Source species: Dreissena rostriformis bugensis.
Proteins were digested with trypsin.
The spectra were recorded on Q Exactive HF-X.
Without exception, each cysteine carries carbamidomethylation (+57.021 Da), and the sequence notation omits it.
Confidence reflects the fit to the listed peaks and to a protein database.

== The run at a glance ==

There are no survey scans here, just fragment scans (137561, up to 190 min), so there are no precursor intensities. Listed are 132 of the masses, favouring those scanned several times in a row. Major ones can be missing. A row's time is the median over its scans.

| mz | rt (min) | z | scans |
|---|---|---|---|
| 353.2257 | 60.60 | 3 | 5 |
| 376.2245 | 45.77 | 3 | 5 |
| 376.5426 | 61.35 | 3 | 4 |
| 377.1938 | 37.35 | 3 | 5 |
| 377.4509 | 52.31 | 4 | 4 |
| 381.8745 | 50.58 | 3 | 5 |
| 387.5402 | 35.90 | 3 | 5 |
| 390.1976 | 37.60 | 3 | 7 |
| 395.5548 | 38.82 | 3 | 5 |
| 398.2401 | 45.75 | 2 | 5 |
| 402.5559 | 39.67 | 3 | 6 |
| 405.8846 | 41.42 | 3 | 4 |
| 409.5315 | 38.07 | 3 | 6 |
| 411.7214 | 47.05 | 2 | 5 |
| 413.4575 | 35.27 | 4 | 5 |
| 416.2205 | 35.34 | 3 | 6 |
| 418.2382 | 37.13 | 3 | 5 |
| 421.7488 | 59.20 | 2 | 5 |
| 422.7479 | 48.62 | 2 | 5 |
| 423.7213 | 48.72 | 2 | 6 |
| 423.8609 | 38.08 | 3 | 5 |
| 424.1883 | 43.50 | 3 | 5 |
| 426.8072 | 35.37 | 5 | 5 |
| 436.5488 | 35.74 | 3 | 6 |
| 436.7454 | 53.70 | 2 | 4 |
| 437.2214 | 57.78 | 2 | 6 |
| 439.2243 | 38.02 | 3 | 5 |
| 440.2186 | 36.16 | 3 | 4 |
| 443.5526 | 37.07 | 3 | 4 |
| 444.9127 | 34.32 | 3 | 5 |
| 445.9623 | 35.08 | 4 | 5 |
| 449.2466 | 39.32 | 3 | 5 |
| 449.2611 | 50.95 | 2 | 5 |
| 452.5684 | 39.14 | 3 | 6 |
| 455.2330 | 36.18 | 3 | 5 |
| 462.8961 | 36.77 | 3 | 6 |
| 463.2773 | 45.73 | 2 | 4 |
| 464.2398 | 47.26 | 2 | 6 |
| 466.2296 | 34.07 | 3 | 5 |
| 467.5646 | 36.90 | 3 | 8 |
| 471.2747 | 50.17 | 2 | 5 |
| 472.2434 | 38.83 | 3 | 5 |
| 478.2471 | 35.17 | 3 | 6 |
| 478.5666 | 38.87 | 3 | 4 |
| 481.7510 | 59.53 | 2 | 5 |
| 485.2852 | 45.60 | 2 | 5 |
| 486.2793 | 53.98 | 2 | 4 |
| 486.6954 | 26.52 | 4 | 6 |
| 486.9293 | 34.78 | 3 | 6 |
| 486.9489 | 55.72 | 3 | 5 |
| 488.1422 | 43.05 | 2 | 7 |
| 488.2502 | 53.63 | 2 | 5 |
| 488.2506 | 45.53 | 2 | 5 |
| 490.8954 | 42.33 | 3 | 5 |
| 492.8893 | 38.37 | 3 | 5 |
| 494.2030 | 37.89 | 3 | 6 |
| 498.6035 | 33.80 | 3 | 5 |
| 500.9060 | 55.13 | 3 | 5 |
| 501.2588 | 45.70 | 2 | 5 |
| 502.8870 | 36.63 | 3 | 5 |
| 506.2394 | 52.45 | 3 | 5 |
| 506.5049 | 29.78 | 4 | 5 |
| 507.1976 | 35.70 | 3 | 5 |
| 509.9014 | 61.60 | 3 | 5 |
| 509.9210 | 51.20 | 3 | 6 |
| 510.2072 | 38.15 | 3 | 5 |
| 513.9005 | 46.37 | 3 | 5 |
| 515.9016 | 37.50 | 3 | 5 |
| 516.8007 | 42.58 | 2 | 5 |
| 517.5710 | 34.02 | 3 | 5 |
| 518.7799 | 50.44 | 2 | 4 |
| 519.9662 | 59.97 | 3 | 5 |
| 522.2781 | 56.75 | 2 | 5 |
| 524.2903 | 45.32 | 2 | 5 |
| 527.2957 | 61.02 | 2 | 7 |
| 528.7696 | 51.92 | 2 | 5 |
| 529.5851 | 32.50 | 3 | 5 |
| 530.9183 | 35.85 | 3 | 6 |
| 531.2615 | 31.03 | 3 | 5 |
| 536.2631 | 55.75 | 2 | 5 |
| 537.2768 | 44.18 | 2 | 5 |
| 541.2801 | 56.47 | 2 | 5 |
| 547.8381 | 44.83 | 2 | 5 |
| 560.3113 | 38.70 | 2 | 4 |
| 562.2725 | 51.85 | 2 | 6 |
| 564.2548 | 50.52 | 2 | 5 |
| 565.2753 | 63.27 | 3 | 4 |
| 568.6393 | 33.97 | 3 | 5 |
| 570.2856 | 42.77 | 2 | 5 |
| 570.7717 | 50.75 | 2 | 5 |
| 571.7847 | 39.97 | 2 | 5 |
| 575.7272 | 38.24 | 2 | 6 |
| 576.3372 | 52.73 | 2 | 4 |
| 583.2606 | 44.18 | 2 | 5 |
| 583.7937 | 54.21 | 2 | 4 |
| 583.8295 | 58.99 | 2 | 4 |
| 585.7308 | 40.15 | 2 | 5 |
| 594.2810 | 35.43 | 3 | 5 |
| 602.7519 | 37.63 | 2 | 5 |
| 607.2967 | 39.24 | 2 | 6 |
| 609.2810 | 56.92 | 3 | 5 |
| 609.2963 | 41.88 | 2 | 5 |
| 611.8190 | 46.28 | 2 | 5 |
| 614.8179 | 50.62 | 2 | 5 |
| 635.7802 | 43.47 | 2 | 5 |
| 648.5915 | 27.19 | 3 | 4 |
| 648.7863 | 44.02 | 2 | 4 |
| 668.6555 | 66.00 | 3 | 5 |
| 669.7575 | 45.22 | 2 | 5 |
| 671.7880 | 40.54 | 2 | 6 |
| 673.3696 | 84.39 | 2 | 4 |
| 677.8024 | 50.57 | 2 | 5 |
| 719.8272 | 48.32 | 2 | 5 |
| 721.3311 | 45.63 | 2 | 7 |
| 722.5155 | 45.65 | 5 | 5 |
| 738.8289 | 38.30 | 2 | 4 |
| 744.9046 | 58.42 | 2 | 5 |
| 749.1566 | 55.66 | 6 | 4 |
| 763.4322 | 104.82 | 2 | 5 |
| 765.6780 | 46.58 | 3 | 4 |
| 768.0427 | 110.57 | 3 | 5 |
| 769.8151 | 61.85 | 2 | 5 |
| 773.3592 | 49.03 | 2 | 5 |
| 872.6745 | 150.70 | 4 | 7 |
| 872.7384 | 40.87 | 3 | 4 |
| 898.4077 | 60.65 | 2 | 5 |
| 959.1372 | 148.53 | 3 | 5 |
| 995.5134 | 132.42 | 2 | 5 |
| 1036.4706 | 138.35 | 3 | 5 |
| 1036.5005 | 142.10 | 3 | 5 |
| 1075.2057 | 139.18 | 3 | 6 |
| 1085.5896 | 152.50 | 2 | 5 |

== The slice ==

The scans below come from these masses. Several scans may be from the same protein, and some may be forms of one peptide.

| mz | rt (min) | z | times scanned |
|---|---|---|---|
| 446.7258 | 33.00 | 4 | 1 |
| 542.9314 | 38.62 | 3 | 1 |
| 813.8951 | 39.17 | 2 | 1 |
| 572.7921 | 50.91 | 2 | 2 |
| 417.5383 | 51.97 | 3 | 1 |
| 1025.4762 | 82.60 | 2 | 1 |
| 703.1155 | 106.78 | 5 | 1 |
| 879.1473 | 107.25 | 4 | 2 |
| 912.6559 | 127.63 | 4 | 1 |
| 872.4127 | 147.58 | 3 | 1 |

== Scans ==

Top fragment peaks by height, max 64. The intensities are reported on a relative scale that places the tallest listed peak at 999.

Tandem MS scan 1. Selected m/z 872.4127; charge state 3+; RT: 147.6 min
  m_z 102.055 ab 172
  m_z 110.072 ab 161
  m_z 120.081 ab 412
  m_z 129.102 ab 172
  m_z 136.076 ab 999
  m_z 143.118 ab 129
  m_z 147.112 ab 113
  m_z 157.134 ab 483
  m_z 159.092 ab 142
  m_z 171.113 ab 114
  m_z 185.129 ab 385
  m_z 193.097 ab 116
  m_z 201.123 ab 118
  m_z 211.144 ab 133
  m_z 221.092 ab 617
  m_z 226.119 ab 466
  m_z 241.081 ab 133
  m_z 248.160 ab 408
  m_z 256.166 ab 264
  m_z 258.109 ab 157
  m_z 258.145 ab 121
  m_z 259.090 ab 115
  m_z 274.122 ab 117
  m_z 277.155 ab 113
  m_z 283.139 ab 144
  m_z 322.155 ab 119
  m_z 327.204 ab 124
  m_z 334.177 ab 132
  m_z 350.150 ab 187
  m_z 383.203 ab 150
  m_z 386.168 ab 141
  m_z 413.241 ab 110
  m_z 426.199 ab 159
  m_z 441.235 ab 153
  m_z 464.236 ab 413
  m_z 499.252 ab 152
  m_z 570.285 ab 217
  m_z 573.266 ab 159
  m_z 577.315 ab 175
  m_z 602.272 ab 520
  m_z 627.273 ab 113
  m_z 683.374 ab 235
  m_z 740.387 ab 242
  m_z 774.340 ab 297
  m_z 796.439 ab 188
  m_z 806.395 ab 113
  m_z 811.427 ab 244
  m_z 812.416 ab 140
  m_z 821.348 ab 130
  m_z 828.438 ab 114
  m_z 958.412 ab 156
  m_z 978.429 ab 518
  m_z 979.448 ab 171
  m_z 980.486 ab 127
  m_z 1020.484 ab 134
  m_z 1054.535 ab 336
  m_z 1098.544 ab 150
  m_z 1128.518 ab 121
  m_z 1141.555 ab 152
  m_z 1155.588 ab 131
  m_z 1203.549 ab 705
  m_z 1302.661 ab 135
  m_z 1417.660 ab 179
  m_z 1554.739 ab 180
Peptide call: AIAAQDLLQEEETPQGFFEDHGLG
Reliability: 90%
Assignments: 102.06 -> imm E | 110.07 -> imm H | 120.08 -> imm F | 157.13 -> a_2 | 171.11 -> y_2-H2O | 185.13 -> b_2 | 256.17 -> b_3 | 283.14 -> internal PQG | 327.20 -> b_4 | 383.20 -> y_4 | 386.17 -> internal AAQD | 570.29 -> b_6 | 602.27 -> y_11++ | 627.27 -> y_6 | 683.37 -> b_7 | 774.34 -> y_7 | 958.41 -> y_17-NH3++ | 978.43 -> y_9 | 1203.55 -> y_11

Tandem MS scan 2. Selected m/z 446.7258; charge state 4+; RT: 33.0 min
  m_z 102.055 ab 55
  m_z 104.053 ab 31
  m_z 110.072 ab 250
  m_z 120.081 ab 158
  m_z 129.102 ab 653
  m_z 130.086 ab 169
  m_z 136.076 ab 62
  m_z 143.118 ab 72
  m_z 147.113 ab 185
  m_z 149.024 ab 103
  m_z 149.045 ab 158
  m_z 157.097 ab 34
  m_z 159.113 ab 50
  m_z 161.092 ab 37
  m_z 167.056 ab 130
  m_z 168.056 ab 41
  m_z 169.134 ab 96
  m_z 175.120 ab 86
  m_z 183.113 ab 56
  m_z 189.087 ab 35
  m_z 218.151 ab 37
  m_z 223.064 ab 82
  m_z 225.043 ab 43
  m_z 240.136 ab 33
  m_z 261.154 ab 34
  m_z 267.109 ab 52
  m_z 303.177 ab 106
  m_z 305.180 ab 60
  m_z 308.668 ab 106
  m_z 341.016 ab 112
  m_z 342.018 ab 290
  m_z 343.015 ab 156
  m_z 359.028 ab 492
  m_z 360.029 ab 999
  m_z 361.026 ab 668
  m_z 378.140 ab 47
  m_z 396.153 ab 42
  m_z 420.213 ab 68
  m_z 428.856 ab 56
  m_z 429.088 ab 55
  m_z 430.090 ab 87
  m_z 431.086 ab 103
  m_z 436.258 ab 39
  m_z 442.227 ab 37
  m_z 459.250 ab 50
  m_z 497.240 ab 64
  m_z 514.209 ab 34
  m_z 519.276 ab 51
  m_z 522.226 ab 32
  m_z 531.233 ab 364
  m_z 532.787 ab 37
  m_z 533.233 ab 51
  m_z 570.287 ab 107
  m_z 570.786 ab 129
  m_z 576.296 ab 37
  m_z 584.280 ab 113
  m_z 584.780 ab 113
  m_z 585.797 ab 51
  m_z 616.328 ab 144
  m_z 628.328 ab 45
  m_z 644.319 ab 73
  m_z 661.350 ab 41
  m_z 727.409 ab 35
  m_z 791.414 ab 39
Peptide call: RMGADLKEEHPVDSAK picked at isotope +1
Reliability: 99%
Assignments: 102.06 -> imm E | 104.05 -> imm M | 110.07 -> imm H | 129.10 -> y_1-H2O | 130.09 -> y_1-NH3 | 147.11 -> y_1 | 218.15 -> y_2 | 305.18 -> y_3 | 308.67 -> y_6++ | 378.14 -> internal EEH-H2O | 396.15 -> internal EEH | 420.21 -> y_4 | 497.24 -> y_9-H2O++ | 514.21 -> b_5-NH3 | 519.28 -> y_5 | 531.23 -> b_5 | 570.29 -> y_10++ | 570.79 -> y_10++ isotope | 584.28 -> b_10++ | 584.78 -> b_10++ isotope | 616.33 -> y_6 | 644.32 -> b_6

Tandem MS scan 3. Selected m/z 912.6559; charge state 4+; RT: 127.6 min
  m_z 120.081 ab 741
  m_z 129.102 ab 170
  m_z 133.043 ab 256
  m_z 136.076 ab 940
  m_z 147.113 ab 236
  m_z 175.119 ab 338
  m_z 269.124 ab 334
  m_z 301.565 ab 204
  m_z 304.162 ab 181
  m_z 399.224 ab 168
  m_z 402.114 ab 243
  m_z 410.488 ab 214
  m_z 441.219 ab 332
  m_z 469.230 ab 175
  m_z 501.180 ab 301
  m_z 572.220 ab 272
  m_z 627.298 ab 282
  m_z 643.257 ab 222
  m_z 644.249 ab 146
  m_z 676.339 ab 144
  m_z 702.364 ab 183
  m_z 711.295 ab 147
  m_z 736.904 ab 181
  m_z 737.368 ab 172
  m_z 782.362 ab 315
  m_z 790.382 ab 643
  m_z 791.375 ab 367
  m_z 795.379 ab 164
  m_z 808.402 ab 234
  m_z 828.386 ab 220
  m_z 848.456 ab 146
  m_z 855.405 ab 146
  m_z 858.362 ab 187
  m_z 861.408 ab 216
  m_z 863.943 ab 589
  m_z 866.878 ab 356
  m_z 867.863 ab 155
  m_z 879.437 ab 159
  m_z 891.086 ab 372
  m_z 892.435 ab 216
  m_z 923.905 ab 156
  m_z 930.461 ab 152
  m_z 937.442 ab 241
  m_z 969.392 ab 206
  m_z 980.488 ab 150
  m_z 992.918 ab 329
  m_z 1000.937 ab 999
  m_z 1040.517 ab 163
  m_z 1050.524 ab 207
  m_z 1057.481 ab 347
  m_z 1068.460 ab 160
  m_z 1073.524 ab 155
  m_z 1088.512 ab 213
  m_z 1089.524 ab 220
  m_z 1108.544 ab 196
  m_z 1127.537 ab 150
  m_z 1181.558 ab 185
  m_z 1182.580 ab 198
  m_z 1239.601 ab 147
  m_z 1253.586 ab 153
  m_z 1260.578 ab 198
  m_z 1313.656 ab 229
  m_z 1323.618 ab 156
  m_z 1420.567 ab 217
Peptide call: HPNDVLNFCCYIIPGNPNCTGDNLAYWHER picked at isotope +1
Reliability: 99%
Assignments: 120.08 -> imm F | 133.04 -> imm C(cam) | 136.08 -> imm Y | 175.12 -> y_1 | 269.12 -> internal PGN | 304.16 -> y_2 | 441.22 -> y_3 | 469.23 -> b_8++ | 627.30 -> y_4 | 676.34 -> b_6 | 790.38 -> b_7 | 858.36 -> y_14-NH3++ | 861.41 -> y_6 | 866.88 -> y_14++ | 923.91 -> y_15++ | 937.44 -> b_8 | 1000.94 -> y_17++ | 1057.48 -> y_18++ | 1088.51 -> y_8 | 1089.52 -> y_8 isotope | 1260.58 -> y_10 | 1420.57 -> b_11

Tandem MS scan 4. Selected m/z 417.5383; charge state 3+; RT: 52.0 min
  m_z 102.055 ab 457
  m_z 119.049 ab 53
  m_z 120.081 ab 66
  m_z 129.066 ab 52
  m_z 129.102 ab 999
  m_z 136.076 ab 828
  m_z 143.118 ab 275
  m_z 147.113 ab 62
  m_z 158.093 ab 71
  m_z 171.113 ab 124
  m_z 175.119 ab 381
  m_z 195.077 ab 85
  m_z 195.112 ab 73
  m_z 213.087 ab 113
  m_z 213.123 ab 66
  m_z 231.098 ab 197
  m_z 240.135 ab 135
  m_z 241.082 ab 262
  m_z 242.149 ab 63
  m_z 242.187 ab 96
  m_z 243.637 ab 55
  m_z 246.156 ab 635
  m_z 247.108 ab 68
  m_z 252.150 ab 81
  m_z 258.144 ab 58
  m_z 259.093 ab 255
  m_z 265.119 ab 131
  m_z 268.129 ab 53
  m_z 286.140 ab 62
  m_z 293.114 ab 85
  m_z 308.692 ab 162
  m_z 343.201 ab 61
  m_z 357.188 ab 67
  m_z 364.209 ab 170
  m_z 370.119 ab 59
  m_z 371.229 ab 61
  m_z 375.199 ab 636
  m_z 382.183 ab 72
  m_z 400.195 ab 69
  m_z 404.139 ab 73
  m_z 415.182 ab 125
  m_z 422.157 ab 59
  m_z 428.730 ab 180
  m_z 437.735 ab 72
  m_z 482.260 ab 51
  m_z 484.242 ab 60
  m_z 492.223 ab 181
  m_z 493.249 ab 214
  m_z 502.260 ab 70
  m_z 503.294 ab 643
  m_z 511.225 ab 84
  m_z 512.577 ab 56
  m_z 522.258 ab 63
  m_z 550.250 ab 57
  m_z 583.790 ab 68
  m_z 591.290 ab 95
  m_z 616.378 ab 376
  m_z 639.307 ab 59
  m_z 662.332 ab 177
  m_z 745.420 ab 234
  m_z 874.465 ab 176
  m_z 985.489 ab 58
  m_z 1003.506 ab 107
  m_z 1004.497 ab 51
Peptide call: NDFEEIAREK
Reliability: 99%
Assignments: 102.06 -> imm E | 120.08 -> imm F | 129.10 -> y_1-H2O | 147.11 -> y_1 | 243.64 -> y_4-NH3++ | 252.15 -> y_4++ | 258.14 -> y_2-H2O | 308.69 -> y_5++ | 357.19 -> internal ARE | 364.21 -> y_6-H2O++ | 428.73 -> y_7-H2O++ | 437.74 -> y_7++ | 502.26 -> y_8-H2O++ | 503.29 -> y_4 | 616.38 -> y_5 | 745.42 -> y_6 | 874.47 -> y_7 | 1004.50 -> y_8-NH3

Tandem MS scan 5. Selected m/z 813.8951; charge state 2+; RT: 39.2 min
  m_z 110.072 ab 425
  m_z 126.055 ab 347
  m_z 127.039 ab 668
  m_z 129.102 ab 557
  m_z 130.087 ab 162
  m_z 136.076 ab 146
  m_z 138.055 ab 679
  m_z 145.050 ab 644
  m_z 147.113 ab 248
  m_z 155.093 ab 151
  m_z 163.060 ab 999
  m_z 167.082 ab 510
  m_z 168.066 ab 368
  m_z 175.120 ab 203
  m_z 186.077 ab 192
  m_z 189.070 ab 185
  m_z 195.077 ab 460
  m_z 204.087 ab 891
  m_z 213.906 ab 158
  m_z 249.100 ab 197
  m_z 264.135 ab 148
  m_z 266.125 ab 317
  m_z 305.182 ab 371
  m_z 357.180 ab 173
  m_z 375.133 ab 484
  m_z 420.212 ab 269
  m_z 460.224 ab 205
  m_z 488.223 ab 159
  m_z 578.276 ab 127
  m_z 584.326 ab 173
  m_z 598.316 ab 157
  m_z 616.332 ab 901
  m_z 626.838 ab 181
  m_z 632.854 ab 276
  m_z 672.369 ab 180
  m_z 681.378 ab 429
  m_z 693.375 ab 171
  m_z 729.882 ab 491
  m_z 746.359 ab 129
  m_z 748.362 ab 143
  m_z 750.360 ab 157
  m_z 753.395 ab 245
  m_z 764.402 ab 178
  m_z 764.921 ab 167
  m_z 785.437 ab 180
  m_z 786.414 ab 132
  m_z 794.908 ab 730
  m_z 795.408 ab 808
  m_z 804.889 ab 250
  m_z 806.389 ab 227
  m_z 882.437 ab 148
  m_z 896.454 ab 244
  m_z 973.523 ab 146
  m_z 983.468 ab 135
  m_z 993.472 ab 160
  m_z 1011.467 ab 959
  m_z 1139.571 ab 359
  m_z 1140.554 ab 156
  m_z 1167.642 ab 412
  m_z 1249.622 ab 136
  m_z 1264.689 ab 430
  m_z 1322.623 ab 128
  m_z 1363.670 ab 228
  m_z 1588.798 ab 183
Peptide call: MGADLKEEHPVDSAK
Reliability: 99%
Assignments: 110.07 -> imm H | 129.10 -> y_1-H2O | 130.09 -> y_1-NH3 | 147.11 -> y_1 | 189.07 -> b_2 | 305.18 -> y_3 | 357.18 -> internal GADL | 375.13 -> b_4 | 420.21 -> y_4 | 460.22 -> a_5 | 488.22 -> b_5 | 598.32 -> y_6-H2O | 616.33 -> y_6 | 626.84 -> y_11++ | 748.36 -> y_14++ | 753.40 -> y_7 | 804.89 -> precursor-H2O++ | 882.44 -> y_8 | 983.47 -> a_9 | 993.47 -> y_9-H2O | 1011.47 -> b_9 | 1139.57 -> y_10 | 1322.62 -> b_12

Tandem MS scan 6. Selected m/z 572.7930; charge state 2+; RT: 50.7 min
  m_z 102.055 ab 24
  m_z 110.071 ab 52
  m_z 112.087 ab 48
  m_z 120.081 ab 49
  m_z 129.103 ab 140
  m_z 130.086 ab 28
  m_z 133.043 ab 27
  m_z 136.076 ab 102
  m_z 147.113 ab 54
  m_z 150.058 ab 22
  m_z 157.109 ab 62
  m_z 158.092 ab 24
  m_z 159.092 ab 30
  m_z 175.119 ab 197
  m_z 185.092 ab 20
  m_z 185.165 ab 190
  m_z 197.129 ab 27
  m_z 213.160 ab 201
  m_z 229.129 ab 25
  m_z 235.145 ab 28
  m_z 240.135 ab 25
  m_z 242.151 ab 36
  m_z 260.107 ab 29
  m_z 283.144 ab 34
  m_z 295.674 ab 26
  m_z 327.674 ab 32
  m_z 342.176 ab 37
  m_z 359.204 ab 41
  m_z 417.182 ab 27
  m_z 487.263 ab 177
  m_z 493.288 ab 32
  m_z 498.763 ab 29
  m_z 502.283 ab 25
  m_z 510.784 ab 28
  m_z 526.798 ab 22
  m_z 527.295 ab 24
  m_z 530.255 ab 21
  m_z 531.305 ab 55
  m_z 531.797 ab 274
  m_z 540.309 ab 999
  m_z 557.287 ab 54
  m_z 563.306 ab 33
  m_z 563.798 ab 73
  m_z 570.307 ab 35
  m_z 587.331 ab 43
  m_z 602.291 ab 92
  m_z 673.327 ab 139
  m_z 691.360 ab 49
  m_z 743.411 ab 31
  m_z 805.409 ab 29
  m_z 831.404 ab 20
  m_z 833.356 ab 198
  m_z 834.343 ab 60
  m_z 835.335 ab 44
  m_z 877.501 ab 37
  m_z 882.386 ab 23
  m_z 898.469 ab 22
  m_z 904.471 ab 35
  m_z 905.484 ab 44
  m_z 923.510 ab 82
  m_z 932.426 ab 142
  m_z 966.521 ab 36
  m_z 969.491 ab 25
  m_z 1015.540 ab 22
Peptide call: VLVCADGAPSR
Reliability: 99%
Assignments: 112.09 -> imm R-NH3 | 133.04 -> imm C(cam) | 157.11 -> y_1-H2O | 158.09 -> y_1-NH3 | 175.12 -> y_1 | 185.17 -> a_2 | 213.16 -> b_2 | 342.18 -> y_3-NH3 | 359.20 -> y_3 | 417.18 -> y_8++ | 487.26 -> y_5 | 602.29 -> y_6 | 673.33 -> y_7 | 833.36 -> y_8 | 932.43 -> y_9

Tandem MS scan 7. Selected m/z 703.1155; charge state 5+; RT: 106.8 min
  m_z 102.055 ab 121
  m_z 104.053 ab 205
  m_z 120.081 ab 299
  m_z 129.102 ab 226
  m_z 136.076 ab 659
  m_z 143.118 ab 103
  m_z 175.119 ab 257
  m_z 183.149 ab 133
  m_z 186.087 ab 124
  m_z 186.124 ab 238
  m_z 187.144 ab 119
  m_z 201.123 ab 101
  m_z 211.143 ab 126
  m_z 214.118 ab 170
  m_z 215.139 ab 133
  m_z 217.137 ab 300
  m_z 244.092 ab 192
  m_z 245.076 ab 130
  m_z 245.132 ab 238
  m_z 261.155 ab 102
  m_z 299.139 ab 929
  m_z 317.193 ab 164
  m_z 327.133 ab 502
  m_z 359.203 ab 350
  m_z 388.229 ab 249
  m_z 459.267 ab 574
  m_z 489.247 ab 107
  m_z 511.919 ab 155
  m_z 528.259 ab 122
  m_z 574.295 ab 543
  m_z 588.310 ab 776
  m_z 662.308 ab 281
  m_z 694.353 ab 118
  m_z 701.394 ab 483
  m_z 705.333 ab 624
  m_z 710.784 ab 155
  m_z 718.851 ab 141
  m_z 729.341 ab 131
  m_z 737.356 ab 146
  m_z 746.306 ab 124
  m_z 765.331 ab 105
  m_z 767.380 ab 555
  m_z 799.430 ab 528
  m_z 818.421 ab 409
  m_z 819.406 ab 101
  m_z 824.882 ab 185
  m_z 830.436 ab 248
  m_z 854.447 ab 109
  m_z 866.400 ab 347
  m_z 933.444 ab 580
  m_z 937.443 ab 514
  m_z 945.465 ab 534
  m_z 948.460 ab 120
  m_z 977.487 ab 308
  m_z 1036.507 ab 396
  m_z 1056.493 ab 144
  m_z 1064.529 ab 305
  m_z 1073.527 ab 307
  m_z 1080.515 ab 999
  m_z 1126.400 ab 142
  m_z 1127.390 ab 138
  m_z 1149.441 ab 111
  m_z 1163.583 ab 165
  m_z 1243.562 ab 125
Peptide call: CSYDNHCLVVGDAAGMIDPLTGEGIHHAMEGGK
Reliability: 90%
Assignments: 102.06 -> imm E | 104.05 -> imm M | 129.10 -> y_1-H2O | 136.08 -> imm Y | 186.12 -> y_2-H2O | 261.16 -> y_3 | 511.92 -> y_15+++ | 662.31 -> y_13++ | 710.78 -> b_12++ | 718.85 -> y_14++ | 729.34 -> y_7 | 746.31 -> b_13++ | 767.38 -> y_15++ | 824.88 -> y_16++ | 866.40 -> y_8 | 1036.51 -> y_10 | 1149.44 -> b_9
Likely co-fragmented peptide: KTMYNVEAVQDELEAAAAR, charge 3, m/z 703.68; its peaks: 175.12 -> y_1 | 317.19 -> y_3 | 388.23 -> y_4 | 459.27 -> y_5 | 588.31 -> y_6 | 701.39 -> y_7 | 830.44 -> y_8 | 937.44 -> b_8 | 945.47 -> y_9 | 1073.53 -> y_10

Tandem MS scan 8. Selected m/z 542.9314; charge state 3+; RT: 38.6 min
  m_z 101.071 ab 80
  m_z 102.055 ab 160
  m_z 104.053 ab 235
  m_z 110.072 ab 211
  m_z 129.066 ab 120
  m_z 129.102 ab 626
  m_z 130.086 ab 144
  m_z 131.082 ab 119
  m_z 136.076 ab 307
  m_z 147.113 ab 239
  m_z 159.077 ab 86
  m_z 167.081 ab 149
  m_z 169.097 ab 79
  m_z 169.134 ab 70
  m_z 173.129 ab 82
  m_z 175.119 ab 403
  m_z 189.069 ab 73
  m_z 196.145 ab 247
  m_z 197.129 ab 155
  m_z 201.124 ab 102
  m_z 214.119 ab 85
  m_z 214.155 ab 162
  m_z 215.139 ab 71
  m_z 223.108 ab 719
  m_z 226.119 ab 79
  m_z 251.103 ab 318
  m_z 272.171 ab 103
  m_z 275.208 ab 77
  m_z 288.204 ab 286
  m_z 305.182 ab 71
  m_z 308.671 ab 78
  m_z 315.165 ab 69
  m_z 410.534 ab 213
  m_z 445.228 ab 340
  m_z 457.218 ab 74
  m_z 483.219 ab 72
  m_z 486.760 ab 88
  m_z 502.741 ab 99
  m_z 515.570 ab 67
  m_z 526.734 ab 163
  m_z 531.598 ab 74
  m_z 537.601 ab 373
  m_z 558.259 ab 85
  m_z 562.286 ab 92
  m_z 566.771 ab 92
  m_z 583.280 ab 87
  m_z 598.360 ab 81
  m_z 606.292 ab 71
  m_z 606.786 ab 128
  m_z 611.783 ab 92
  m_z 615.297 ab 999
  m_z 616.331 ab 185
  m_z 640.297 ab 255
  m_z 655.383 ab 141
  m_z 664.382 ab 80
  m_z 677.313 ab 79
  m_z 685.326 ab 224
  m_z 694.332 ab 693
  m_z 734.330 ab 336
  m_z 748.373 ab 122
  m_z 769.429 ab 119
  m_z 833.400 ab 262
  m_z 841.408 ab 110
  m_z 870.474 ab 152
The same neutral mass as scan 5, at another charge. Recurring here: scan 5's b_2, y_1, y_3, y_6 and y_14++.
Peptide call: MGADLKEEHPVDSAK
Reliability: 90%
Assignments: 102.06 -> imm E | 104.05 -> imm M | 110.07 -> imm H | 129.10 -> y_1-H2O | 130.09 -> y_1-NH3 | 147.11 -> y_1 | 189.07 -> b_2 | 201.12 -> y_2-NH3 | 305.18 -> y_3 | 308.67 -> y_6++ | 616.33 -> y_6 | 748.37 -> y_14++

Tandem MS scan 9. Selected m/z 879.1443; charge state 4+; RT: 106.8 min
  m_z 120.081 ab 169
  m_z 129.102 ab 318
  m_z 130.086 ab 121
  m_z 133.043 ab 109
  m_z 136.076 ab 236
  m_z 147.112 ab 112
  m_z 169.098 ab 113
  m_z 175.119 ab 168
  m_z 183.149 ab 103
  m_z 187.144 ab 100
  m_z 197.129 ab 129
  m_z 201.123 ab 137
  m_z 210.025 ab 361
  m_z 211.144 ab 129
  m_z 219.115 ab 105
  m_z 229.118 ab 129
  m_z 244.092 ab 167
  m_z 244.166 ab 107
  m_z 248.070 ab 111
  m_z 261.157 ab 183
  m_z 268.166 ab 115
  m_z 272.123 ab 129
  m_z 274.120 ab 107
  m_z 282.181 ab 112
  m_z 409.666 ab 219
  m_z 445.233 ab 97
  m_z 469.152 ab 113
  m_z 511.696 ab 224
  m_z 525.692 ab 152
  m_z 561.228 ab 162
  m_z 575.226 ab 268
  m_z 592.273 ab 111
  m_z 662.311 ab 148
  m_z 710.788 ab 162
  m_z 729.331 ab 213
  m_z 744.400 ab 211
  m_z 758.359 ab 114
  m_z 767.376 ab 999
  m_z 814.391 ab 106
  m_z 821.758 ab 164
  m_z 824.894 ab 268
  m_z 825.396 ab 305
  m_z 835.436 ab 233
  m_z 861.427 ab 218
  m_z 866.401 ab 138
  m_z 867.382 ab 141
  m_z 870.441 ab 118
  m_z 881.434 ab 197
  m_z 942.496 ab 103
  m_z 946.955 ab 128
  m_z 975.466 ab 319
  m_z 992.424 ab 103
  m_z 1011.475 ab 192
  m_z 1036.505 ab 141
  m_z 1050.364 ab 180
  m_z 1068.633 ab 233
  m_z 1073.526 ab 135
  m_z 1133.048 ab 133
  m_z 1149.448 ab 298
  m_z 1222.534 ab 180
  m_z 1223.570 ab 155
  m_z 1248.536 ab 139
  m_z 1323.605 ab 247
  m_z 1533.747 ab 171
Peptide call: CSYDNHCLVVGDAAGMIDPLTGEGIHHAMEGGK picked at isotope +2
Reliability: 99%
Assignments: 129.10 -> y_1-H2O | 130.09 -> y_1-NH3 | 133.04 -> a_1 | 136.08 -> imm Y | 147.11 -> y_1 | 183.15 -> internal PL-CO | 201.12 -> internal ID-CO | 211.14 -> internal PL | 229.12 -> internal ID | 244.09 -> internal GDA | 248.07 -> b_2 | 261.16 -> y_3 | 272.12 -> internal VGD | 274.12 -> internal CL | 445.23 -> internal GIHH | 469.15 -> b_7++ | 525.69 -> b_8++ | 575.23 -> b_9++ | 592.27 -> y_6 | 662.31 -> y_13++ | 710.79 -> b_12++ | 729.33 -> y_7 | 767.38 -> y_15++ | 824.89 -> y_16++ | 825.40 -> y_16++ isotope | 866.40 -> y_8 | 881.43 -> y_17++ | 946.96 -> y_18++ | 975.47 -> y_19++ | 1036.51 -> y_10 | 1050.36 -> b_8 | 1149.45 -> b_9 | 1248.54 -> b_10 | 1323.61 -> y_13 | 1533.75 -> y_15

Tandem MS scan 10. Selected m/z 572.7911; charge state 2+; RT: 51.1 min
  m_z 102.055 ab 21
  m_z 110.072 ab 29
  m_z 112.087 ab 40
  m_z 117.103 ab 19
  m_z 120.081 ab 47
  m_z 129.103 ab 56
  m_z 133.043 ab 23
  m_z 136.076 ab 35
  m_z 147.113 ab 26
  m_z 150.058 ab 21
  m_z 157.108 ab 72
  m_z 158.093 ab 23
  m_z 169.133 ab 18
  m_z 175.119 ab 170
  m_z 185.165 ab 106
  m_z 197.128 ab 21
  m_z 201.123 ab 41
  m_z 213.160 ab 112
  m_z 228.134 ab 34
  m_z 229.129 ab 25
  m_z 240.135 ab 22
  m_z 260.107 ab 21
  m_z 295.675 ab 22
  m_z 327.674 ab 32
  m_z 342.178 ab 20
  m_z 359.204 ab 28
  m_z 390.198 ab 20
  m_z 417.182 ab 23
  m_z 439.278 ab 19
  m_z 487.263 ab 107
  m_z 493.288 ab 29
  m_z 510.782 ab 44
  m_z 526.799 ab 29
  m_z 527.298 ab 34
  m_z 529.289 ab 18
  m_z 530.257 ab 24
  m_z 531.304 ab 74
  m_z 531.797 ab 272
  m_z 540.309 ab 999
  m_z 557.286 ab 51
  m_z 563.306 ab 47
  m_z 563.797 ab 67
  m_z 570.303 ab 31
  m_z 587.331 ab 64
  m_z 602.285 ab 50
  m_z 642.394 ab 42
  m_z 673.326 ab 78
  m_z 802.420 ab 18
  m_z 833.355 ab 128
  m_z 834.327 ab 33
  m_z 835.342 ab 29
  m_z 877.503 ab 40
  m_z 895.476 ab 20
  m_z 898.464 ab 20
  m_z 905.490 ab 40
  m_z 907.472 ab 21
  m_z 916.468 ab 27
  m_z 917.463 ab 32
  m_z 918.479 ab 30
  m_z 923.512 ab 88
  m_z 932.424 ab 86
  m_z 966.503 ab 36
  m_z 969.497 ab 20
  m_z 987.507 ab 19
The same precursor as scan 6 and at about the same time. Shared peaks include that scan's y_1, y_3, y_5, y_6, y_7, y_8, y_8++ and y_9.
Peptide call: VLVCADGAPSR
Reliability: 99%
Assignments: 112.09 -> imm R-NH3 | 133.04 -> imm C(cam) | 157.11 -> y_1-H2O | 158.09 -> y_1-NH3 | 175.12 -> y_1 | 185.17 -> a_2 | 213.16 -> b_2 | 342.18 -> y_3-NH3 | 359.20 -> y_3 | 417.18 -> y_8++ | 487.26 -> y_5 | 602.29 -> y_6 | 673.33 -> y_7 | 833.36 -> y_8 | 932.42 -> y_9

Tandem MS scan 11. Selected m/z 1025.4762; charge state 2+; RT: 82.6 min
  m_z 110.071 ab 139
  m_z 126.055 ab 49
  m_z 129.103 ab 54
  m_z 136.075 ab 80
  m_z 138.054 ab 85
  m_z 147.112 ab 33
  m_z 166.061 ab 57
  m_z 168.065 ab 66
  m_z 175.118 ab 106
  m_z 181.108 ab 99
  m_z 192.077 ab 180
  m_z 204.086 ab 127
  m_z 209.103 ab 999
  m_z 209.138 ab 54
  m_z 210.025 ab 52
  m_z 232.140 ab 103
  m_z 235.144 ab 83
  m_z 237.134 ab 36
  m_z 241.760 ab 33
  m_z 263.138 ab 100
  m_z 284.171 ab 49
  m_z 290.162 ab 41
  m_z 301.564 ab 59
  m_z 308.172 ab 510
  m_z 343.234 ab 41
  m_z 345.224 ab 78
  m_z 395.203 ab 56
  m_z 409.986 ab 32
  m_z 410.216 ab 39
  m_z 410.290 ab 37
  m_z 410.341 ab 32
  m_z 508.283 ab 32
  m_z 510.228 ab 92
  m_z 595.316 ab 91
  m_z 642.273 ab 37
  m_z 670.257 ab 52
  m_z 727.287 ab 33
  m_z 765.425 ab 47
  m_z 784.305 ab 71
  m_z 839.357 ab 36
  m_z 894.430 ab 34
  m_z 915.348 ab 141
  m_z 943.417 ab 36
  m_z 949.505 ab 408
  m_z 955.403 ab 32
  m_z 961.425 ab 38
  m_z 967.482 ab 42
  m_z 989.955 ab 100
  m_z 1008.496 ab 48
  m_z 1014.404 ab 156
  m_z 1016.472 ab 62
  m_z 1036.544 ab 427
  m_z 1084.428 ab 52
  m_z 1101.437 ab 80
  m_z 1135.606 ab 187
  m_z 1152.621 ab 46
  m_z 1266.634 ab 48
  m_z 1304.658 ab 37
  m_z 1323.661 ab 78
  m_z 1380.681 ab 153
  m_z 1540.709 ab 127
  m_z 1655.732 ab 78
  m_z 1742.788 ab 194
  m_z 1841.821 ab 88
Peptide call: AHVSDCGGMVSPSGLSYIGR
Reliability: 99%
Assignments: 110.07 -> imm H | 136.08 -> imm Y | 175.12 -> y_1 | 181.11 -> a_2 | 209.10 -> b_2 | 209.14 -> internal HV-CO | 232.14 -> y_2 | 237.13 -> internal HV | 290.16 -> b_3-H2O | 308.17 -> b_3 | 345.22 -> y_3 | 395.20 -> b_4 | 508.28 -> y_4 | 510.23 -> b_5 | 595.32 -> y_5 | 670.26 -> b_6 | 727.29 -> b_7 | 765.43 -> y_7 | 784.31 -> b_8 | 915.35 -> b_9 | 949.51 -> y_9 | 989.96 -> y_19++ | 1014.40 -> b_10 | 1016.47 -> precursor-H2O++ | 1036.54 -> y_10 | 1101.44 -> b_11 | 1135.61 -> y_11 | 1266.63 -> y_12 | 1323.66 -> y_13 | 1380.68 -> y_14 | 1540.71 -> y_15 | 1655.73 -> y_16 | 1742.79 -> y_17 | 1841.82 -> y_18

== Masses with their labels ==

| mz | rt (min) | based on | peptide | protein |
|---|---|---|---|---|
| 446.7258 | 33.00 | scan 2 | RMGADLKEEHPVDSAK picked at isotope +1 | FAD-binding domain-containing protein (A0A9D4NE13) |
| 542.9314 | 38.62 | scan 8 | MGADLKEEHPVDSAK | FAD-binding domain-containing protein (A0A9D4NE13) |
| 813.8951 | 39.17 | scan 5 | MGADLKEEHPVDSAK | FAD-binding domain-containing protein (A0A9D4NE13) |
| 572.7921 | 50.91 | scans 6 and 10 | VLVCADGAPSR | FAD-binding domain-containing protein (A0A9D4NE13) |
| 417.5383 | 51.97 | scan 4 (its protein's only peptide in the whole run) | NDFEEIAREK | Uncharacterized protein (A0A9D3YN07) (rests on one peptide) |
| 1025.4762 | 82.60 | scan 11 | AHVSDCGGMVSPSGLSYIGR | FAD-binding domain-containing protein (A0A9D4NE13) |
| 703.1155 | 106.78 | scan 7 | CSYDNHCLVVGDAAGMIDPLTGEGIHHAMEGGK | FAD-binding domain-containing protein (A0A9D4NE13) |
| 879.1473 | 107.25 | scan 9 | CSYDNHCLVVGDAAGMIDPLTGEGIHHAMEGGK picked at isotope +2 | FAD-binding domain-containing protein (A0A9D4NE13) |
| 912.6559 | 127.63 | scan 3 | HPNDVLNFCCYIIPGNPNCTGDNLAYWHER picked at isotope +1 | FAD-binding domain-containing protein (A0A9D4NE13) |
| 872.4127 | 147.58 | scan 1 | AIAAQDLLQEEETPQGFFEDHGLG | AP complex subunit sigma (A0A9D4G7B2) |

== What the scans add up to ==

- Scans 2, 3, 5, 6, 7, 8, 9, 10 and 11: 6 peptides of FAD-binding domain-containing protein (DPMN_015641, A0A9D4NE13, Dreissena polymorpha). These scans cover residues 117-136, 165-180, 203-213, 263-292 and 325-357 of its 472 residues.